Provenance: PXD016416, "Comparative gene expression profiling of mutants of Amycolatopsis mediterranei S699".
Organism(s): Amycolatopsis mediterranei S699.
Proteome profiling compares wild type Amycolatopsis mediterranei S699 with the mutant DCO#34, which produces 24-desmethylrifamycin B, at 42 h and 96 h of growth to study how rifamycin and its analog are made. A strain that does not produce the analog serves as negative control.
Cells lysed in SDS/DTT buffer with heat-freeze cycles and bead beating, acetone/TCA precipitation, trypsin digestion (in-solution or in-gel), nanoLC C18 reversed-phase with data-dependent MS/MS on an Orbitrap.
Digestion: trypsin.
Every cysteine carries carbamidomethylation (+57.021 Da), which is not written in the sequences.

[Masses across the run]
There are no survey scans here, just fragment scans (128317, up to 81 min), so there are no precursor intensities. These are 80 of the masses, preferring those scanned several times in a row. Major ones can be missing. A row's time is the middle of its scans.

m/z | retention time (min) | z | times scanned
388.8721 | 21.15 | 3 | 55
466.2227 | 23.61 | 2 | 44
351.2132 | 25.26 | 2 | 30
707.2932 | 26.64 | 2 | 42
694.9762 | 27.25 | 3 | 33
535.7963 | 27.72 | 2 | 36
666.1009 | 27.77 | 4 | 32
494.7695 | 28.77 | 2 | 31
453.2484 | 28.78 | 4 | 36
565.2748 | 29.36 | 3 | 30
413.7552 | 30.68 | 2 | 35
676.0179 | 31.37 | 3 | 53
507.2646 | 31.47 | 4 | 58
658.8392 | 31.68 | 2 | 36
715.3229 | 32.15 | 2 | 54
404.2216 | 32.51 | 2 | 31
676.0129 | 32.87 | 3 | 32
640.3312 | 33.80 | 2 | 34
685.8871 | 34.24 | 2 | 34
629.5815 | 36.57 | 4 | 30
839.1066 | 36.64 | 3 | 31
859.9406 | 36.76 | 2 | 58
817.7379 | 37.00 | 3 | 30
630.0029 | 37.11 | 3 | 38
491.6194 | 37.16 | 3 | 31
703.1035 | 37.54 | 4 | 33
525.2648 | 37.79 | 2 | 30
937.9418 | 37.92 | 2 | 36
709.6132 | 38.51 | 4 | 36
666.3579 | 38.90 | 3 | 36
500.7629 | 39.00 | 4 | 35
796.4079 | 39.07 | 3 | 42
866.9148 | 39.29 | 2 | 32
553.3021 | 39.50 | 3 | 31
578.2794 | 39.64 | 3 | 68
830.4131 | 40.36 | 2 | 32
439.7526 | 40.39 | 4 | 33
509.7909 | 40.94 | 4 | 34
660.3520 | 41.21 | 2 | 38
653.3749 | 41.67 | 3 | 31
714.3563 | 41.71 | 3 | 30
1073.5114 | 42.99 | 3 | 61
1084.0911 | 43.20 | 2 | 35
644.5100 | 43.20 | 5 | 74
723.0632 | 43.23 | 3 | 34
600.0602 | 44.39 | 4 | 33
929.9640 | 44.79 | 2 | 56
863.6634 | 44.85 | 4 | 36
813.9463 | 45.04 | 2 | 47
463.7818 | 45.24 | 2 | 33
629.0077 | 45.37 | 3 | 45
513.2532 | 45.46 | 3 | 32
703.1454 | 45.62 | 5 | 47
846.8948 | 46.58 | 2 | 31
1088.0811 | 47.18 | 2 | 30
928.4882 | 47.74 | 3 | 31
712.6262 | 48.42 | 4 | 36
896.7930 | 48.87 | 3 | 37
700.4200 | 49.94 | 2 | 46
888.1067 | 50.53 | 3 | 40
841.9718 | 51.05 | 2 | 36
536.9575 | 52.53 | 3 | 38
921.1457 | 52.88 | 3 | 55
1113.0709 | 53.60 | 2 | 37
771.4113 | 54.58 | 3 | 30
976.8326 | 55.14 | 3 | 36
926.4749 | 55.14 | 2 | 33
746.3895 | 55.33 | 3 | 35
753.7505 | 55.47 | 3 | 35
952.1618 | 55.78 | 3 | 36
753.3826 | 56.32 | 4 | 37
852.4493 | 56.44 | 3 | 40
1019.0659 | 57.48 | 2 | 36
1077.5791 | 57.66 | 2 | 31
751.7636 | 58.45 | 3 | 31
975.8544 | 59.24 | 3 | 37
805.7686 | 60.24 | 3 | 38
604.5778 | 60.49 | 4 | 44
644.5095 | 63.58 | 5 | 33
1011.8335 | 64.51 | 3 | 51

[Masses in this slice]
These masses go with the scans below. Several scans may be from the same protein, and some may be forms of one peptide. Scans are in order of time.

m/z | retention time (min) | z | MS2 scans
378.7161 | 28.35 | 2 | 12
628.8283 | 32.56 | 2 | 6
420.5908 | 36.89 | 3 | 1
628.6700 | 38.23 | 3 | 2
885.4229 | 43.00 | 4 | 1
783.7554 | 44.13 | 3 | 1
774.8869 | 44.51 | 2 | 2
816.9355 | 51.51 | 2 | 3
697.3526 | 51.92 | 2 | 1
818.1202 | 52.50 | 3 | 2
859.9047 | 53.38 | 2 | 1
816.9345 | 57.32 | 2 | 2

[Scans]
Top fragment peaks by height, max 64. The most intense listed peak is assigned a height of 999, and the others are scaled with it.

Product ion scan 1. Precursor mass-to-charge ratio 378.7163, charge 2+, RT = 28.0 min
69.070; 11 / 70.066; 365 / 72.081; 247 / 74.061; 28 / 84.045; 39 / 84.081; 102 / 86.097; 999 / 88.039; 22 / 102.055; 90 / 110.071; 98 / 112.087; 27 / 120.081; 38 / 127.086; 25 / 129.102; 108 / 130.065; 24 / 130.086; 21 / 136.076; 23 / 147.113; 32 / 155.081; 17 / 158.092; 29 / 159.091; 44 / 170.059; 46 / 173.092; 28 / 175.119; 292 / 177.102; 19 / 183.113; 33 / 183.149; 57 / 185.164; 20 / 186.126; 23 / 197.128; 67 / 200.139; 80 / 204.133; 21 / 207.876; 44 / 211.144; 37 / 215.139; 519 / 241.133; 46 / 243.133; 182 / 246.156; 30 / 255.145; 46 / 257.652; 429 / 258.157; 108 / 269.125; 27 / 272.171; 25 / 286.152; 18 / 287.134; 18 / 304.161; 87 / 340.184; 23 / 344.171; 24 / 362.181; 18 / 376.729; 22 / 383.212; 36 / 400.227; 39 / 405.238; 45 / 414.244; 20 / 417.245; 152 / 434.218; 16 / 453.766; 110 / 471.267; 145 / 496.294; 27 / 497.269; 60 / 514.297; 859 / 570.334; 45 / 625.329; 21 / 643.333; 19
Peak annotations: none made
Call: unknown

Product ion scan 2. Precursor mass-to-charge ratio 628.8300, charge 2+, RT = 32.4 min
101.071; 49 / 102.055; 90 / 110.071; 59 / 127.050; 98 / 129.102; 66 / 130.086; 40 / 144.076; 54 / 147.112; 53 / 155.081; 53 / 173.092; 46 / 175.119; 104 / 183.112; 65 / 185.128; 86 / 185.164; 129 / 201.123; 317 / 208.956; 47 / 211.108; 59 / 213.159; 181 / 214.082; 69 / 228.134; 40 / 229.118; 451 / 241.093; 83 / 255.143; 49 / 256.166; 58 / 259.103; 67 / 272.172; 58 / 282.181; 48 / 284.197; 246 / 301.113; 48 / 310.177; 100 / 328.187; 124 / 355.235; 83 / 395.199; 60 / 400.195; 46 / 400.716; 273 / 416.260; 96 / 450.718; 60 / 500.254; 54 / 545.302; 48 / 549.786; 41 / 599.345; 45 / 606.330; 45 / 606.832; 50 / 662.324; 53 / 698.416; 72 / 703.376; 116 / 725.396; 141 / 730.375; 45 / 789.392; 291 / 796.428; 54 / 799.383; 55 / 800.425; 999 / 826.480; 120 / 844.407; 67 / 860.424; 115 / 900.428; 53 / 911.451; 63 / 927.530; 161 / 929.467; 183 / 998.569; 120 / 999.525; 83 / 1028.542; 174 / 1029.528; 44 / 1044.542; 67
Peak annotations: a1 (102.06); internal PG (155.08); y1 (175.12); internal LA (185.13); a2 (201.12); b2-H2O (211.11); b2 (229.12); b3-H2O (310.18); b3 (328.19); y8²⁺ (400.72); y4 (416.26); y5 (545.30); y7 (703.38); y8 (800.43); y9-H2O (911.45); y9 (929.47); y10 (1028.54)
Call: EVVEPGTEGLAR
Chance of being right: 0.99
Also possible: none

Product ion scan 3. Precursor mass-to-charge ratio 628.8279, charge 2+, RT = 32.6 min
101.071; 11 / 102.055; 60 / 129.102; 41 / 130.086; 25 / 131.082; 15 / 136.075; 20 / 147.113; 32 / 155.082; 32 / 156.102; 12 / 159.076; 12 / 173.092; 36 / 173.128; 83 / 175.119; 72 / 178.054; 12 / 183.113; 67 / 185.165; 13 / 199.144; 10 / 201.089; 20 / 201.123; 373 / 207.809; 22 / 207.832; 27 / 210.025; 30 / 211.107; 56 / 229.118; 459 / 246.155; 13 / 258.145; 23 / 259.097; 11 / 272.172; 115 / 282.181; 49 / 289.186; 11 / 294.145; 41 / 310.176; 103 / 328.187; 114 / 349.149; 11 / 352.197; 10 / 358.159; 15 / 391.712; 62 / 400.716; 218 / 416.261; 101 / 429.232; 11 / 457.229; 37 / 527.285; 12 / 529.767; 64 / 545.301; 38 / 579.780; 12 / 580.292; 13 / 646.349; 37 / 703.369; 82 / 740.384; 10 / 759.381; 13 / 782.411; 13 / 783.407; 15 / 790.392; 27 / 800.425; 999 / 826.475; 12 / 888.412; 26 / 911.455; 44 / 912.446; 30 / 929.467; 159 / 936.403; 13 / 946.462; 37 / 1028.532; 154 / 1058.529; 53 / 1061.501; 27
Same precursor as scan 2 and at about the same time. Shared peaks include that scan's y1, y4, y5, y7, y8, y8²⁺, y9 and y10.
Peak annotations: a1 (102.06); internal GT-CO (131.08); internal PG (155.08); internal GT (159.08); y1 (175.12); internal VV (199.14); a2 (201.12); b2-H2O (211.11); b2 (229.12); y2 (246.16); b3-H2O (310.18); b3 (328.19); y8-H2O²⁺ (391.71); y8²⁺ (400.72); y4 (416.26); a4 (429.23); b4 (457.23); y5 (545.30); y6 (646.35); y7 (703.37); y8-H2O (782.41); y8 (800.43); y9-H2O (911.46); y9-NH3 (912.45); y9 (929.47); y10 (1028.53)
Call: EVVEPGTEGLAR
Chance of being right: 0.99
Also possible: none
Probably mixed in: SIGIEHEGFAAK, charge 2, m/z 629.83; its peaks: y1 (147.11); b3 (258.15); y3 (289.19); y7 (759.38); y10 (1058.53)

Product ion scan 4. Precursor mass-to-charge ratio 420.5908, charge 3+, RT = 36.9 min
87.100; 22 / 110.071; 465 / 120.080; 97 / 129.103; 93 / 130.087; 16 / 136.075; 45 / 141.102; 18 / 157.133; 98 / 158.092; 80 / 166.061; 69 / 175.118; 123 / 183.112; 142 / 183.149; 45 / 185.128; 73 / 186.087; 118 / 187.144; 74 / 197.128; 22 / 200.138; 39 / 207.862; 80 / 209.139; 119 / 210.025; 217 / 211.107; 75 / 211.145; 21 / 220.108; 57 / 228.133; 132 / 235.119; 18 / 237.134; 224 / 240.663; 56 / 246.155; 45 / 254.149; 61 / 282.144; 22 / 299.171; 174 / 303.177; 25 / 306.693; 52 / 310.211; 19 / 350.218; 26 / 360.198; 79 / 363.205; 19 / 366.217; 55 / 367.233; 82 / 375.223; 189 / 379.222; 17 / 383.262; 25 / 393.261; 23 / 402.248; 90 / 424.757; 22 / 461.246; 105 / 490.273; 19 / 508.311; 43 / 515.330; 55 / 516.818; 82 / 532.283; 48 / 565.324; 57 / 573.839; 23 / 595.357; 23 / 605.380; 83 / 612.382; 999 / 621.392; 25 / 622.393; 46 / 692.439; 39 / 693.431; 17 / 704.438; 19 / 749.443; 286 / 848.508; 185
Peak annotations: immonium H (110.07); internal AI-CO (157.13); y1-NH3 (158.09); y1 (175.12); internal PL-CO (183.15); internal AI (185.13); internal NA (186.09); a2 (200.14); internal VH-CO (209.14); b2-NH3 (211.11); internal PL (211.15); b2 (228.13); internal HP (235.12); internal VH (237.13); y2 (246.16); b3-NH3 (282.14); b3 (299.17); y3 (303.18); y6²⁺ (306.69); internal PLV (310.21); internal IVH (350.22); internal PLVG (367.23); y7²⁺ (375.22); y4 (402.25); y8²⁺ (424.76); y5 (515.33); y10²⁺ (516.82); y11-NH3²⁺ (565.32); y11²⁺ (573.84); y6-NH3 (595.36); y6 (612.38); y7 (749.44); y8 (848.51)
Call: LNAIVHPLVGAR
Chance of being right: 0.99
Also possible: none

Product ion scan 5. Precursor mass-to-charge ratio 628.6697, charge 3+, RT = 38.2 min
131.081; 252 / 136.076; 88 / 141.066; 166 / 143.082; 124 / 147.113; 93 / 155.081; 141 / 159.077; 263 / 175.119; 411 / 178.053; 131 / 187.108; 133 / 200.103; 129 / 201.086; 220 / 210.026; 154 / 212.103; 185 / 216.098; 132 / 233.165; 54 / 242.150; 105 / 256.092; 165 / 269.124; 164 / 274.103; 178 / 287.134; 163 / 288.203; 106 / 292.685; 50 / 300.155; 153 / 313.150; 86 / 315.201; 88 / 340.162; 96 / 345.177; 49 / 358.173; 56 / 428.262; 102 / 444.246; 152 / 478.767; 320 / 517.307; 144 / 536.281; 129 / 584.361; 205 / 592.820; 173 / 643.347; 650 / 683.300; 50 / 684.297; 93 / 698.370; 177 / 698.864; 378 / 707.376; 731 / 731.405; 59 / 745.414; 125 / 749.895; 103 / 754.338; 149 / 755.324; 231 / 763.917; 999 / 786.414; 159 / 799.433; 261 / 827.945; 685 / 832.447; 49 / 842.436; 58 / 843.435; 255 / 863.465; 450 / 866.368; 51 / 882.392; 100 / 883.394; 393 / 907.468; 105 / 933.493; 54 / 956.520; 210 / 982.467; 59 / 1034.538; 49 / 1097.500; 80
Peak annotations: a2 (131.08); b2-H2O (141.07); internal PG (155.08); b2 (159.08); y1 (175.12); internal AGA (200.10); b3-H2O (212.10); internal SAG (216.10); internal LQ (242.15); internal ASD-H2O (256.09); b4-H2O (269.12); internal ASD (274.10); b4 (287.13); y5²⁺ (292.69); b5-H2O (340.16); b5 (358.17); y4 (428.26); y9²⁺ (478.77); y10²⁺ (536.28); y5 (584.36); y11²⁺ (592.82); y12²⁺ (643.35); y13-H2O²⁺ (698.37); y13-NH3²⁺ (698.86); y13²⁺ (707.38); y14²⁺ (763.92); y7 (786.41); y15²⁺ (799.43); y16²⁺ (827.95); y17²⁺ (863.47); y9 (956.52)
Call: ASAGALQTLDVASDRPGVR
Chance of being right: 0.99
Also possible: none
Probably mixed in: AADEVIDHTTTDVTAAVR, charge 3, m/z 628.98; its peaks: b2 (143.08); y5 (517.31); y7 (731.41); y8 (832.45); y9 (933.49)

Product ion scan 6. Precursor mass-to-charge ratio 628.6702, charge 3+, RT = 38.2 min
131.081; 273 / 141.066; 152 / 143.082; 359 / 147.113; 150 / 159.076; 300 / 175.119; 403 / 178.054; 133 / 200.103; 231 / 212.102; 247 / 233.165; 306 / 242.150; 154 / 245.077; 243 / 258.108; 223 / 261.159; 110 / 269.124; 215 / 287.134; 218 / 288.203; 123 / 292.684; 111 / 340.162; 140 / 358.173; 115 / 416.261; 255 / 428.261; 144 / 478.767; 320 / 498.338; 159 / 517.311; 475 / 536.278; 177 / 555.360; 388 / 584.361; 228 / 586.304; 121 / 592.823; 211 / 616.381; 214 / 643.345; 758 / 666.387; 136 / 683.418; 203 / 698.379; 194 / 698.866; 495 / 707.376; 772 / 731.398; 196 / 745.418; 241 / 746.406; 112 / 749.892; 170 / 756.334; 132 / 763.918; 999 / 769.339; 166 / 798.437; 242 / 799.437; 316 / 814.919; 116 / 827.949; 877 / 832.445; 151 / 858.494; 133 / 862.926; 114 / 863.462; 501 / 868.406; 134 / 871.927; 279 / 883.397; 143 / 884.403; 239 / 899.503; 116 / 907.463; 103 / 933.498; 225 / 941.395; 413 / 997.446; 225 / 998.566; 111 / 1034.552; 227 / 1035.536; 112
The same precursor as scan 5 and at about the same time. Recurring here: scan 5's y10²⁺, y11²⁺, y12²⁺, y13²⁺, y14²⁺, y15²⁺, y16²⁺ and y17²⁺.
Peak annotations: a2 (131.08); b2-H2O (141.07); b2 (159.08); y1 (175.12); internal AGA (200.10); b3-H2O (212.10); internal LQ (242.15); b4-H2O (269.12); b4 (287.13); y5²⁺ (292.68); b5-H2O (340.16); b5 (358.17); y4 (428.26); y9²⁺ (478.77); y10²⁺ (536.28); y5 (584.36); y11²⁺ (592.82); y12²⁺ (643.35); y13-NH3²⁺ (698.87); y13²⁺ (707.38); y14²⁺ (763.92); y15²⁺ (799.44); y16²⁺ (827.95); y17²⁺ (863.46)
Call: ASAGALQTLDVASDRPGVR
Chance of being right: 0.99
Also possible: none
Probably mixed in: AADEVIDHTTTDVTAAVR, charge 3, m/z 628.98; its peaks: b2 (143.08); b3 (258.11); y4 (416.26); y5 (517.31); y6 (616.38); y9 (933.50); y10 (1034.55)

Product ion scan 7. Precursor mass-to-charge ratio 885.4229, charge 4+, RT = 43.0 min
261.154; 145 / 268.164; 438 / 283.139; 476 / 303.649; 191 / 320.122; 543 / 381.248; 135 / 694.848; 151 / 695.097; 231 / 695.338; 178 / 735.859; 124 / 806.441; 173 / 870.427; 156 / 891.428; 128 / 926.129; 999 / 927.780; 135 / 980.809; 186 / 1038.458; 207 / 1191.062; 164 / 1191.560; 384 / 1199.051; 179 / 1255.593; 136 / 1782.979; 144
Peak annotations: none made
Call: unassigned

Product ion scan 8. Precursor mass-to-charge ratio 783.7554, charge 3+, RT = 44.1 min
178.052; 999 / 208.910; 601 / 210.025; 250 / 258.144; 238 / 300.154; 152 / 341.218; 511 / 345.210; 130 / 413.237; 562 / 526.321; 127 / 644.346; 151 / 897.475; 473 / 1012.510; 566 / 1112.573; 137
Peak annotations: b3 (341.22); y5 (644.35); y8 (897.48); y9 (1012.51)
Call: VLQLPSAATGATQVDGPVQVQNR
Chance of being right: 0.60
Also possible: something unlisted (prob. 0.40)

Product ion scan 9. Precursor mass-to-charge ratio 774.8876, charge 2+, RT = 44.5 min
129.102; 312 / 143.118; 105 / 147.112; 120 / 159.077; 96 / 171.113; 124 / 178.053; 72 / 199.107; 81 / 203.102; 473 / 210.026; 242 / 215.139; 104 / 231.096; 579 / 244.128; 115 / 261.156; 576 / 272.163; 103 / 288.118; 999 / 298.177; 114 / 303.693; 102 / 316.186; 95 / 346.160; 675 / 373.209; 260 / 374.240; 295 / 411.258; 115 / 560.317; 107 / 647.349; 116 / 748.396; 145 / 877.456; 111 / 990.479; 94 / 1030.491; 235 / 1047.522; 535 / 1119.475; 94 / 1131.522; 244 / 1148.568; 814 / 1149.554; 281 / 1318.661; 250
Peak annotations: y1-H2O (129.10); internal GL-CO (143.12); y1 (147.11); internal TG (159.08); internal GL (171.11); a2 (203.10); internal LT (215.14); b2 (231.10); y2-NH3 (244.13); y2 (261.16); b3 (288.12); y3 (374.24); y4 (560.32); y5 (647.35); y6 (748.40); y9-NH3 (1030.49); y9 (1047.52); y10 (1148.57); y12 (1318.66)
Call: TEGLTGNQTSWINK
Chance of being right: 0.99
Also possible: none

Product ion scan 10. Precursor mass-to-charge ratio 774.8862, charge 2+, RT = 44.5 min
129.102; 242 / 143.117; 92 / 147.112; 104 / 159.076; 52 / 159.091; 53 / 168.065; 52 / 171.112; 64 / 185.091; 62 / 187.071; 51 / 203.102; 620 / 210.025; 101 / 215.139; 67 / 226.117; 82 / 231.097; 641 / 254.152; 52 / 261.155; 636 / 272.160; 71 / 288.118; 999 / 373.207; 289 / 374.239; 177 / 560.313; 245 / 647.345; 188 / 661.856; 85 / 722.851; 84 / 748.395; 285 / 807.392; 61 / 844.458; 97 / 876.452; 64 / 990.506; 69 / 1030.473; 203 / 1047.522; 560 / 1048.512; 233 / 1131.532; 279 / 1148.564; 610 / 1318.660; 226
Same precursor as scan 9 and at about the same time. Shared peaks include scan 9's y2, y3, y4, y5, y6, y9, y10 and y12.
Peak annotations: y1-H2O (129.10); internal GL-CO (143.12); y1 (147.11); internal TG (159.08); immonium W (159.09); internal GL (171.11); internal EG (187.07); a2 (203.10); internal LT (215.14); b2 (231.10); y2 (261.16); internal GLT (272.16); b3 (288.12); y3 (374.24); y4 (560.31); y5 (647.35); y6 (748.40); y7 (876.45); y9 (1047.52); y10-NH3 (1131.53); y10 (1148.56); y12 (1318.66)
Call: TEGLTGNQTSWINK
Chance of being right: 0.99
Also possible: none

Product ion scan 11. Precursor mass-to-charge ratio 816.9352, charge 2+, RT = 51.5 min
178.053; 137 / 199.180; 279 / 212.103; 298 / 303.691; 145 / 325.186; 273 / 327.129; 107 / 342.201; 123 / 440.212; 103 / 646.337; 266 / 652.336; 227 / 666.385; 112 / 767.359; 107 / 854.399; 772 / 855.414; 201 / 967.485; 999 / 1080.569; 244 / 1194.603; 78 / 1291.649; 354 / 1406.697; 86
Peak annotations: a2 (199.18); internal PN (212.10); internal PNI (325.19); internal DPN (327.13); b3 (342.20); internal LDPN (440.21); y11²⁺ (646.34); y5 (652.34); b6 (666.39); y6 (767.36); y7 (854.40); y8 (967.49); y9 (1080.57); y10 (1194.60); y11 (1291.65); y12 (1406.70)
Call: LLDPNILSDTFTQR
Chance of being right: 0.99
Also possible: none

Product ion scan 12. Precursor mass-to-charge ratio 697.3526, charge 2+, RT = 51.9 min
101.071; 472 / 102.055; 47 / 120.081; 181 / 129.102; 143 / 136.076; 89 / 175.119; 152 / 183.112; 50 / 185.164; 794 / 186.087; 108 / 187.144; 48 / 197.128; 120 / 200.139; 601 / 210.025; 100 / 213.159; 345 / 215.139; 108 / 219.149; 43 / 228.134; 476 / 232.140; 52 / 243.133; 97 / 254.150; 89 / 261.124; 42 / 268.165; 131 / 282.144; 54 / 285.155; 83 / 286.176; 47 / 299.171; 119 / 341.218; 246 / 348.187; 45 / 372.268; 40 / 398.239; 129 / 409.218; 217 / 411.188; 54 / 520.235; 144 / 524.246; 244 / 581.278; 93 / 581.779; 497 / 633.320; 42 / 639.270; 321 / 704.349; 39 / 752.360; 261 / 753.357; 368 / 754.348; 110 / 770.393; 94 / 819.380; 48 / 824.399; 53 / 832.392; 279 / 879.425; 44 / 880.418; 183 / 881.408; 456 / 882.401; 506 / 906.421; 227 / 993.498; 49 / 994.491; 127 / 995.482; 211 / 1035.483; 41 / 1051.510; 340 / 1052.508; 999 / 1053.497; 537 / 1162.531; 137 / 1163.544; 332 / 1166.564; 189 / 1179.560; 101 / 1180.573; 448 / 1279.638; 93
Peak annotations: immonium F (120.08); y1-H2O (129.10); a2 (200.14); b2 (228.13); b3 (341.22); y3 (348.19); y5 (520.24); y6 (633.32); y7 (704.35); y8 (819.38); y9 (906.42); y10-H2O (1035.48); y11 (1166.56); y12 (1279.64)
Call: NILFSDAIGDNSK
Chance of being right: 0.99
Also possible: none
Probably mixed in: IVQGLEIDDFSR, charge 2, m/z 696.36; its peaks: y1 (175.12); b2 (213.16); b4 (398.24); y3 (409.22); y4 (524.25); y5 (639.27); y6 (752.36); y10 (1179.56)

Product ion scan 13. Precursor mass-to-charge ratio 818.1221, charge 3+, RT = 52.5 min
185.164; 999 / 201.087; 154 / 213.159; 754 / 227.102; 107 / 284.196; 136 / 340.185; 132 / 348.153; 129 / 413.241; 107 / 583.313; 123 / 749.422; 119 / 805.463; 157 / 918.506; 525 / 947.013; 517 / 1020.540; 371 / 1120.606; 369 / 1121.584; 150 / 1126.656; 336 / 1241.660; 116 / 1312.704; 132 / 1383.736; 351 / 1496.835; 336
Peak annotations: a2 (185.16); internal AE (201.09); b2 (213.16); internal PE (227.10); b3 (284.20); internal PEI (340.19); internal AEF (348.15); b4 (413.24); y16²⁺ (805.46); y18²⁺ (918.51); y19²⁺ (947.01); y20²⁺ (1020.54); y22²⁺ (1120.61); y11 (1126.66); y12 (1241.66); y13 (1312.70); b14 (1383.74); y15 (1496.84)
Call: LVAEFGPEILAADGSLDRPVLAAK
Chance of being right: 0.90
Also possible: none

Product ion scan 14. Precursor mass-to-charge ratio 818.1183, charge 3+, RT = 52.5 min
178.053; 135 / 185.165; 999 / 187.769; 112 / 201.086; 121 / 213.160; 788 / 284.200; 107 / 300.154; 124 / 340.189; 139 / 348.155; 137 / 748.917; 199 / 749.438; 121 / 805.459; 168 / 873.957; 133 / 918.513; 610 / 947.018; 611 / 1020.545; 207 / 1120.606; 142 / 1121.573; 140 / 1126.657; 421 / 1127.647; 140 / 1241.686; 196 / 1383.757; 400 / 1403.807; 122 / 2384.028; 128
Same precursor as scan 13 and at about the same time. Shared peaks include that scan's b3, y11, y12, y16²⁺, y18²⁺, y19²⁺, y20²⁺ and y22²⁺.
Peak annotations: a2 (185.17); internal AE (201.09); b2 (213.16); b3 (284.20); internal VAE (300.15); internal PEI (340.19); internal AEF (348.16); y15²⁺ (748.92); y16²⁺ (805.46); y18²⁺ (918.51); y19²⁺ (947.02); y20²⁺ (1020.55); y22²⁺ (1120.61); y11 (1126.66); y12 (1241.69); y14 (1383.76)
Call: LVAEFGPEILAADGSLDRPVLAAK
Chance of being right: 0.90
Also possible: none

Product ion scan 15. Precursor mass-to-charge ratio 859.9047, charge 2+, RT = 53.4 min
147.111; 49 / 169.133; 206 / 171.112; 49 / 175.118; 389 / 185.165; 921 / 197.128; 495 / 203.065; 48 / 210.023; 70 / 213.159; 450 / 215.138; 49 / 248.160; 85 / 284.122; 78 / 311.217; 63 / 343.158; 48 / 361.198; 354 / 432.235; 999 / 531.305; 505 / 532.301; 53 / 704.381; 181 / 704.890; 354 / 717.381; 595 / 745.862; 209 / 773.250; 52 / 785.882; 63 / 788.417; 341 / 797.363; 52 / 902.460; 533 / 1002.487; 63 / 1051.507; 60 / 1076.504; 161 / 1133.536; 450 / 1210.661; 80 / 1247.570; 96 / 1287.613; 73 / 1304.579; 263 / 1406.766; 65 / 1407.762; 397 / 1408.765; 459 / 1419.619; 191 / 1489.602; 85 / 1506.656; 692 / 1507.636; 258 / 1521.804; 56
Peak annotations: none made
Call: unidentified

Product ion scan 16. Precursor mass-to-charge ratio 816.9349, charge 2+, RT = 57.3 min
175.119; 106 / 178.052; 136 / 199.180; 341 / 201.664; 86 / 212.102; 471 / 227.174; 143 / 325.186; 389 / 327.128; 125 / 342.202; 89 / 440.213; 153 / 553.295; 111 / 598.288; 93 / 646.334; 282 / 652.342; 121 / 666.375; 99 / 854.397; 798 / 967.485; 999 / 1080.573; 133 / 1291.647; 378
Same precursor as scan 11, but 6 min later. Shared peaks include that scan's b3, b6, y5, y7, y8, y9, y11 and y11²⁺.
Peak annotations: y1 (175.12); a2 (199.18); internal PN (212.10); b2 (227.17); internal PNI (325.19); internal DPN (327.13); b3 (342.20); internal LDPN (440.21); b5 (553.30); y11²⁺ (646.33); y5 (652.34); b6 (666.38); y7 (854.40); y8 (967.49); y9 (1080.57); y11 (1291.65)
Call: LLDPNILSDTFTQR
Chance of being right: 0.99
Also possible: none

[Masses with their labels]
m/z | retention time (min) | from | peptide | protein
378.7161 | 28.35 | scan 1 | unassigned | -
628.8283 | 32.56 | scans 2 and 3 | EVVEPGTEGLAR | coaE
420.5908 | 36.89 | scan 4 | LNAIVHPLVGAR | coaE
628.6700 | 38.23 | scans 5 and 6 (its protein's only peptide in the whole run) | ASAGALQTLDVASDRPGVR | Serine/threonine protein kinase (A0A9R0NZH6) (rests on one peptide)
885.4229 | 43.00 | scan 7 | unassigned | -
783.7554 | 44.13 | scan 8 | VLQLPSAATGATQVDGPVQVQNR (uncertain) | UPF0182 protein RAM_06325 (A0A9R0NSG2), if the peptide is right
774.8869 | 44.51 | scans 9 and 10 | TEGLTGNQTSWINK | UPF0182 protein RAM_06325 (A0A9R0NSG2)
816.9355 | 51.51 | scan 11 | LLDPNILSDTFTQR | UPF0182 protein RAM_06325 (A0A9R0NSG2)
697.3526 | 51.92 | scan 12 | NILFSDAIGDNSK | UPF0182 protein RAM_06325 (A0A9R0NSG2)
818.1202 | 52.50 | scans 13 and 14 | LVAEFGPEILAADGSLDRPVLAAK | coaE
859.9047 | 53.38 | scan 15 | unassigned | -
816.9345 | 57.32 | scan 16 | LLDPNILSDTFTQR | UPF0182 protein RAM_06325 (A0A9R0NSG2)

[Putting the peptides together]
- Scans 2, 3, 4, 13 and 14: 3 peptides of Dephospho-CoA kinase (coaE, A0A9R0P1Y8). These scans cover residues 21-56 and 67-78 of its 378 residues.
- Scans 9, 10, 11, 12 and 16: 3 peptides of UPF0182 protein RAM_06325 (RAM_06325, A0A9R0NSG2). These scans cover residues 369-382, 418-431 and 553-565 of its 999 residues. Scan 8 may belong here too.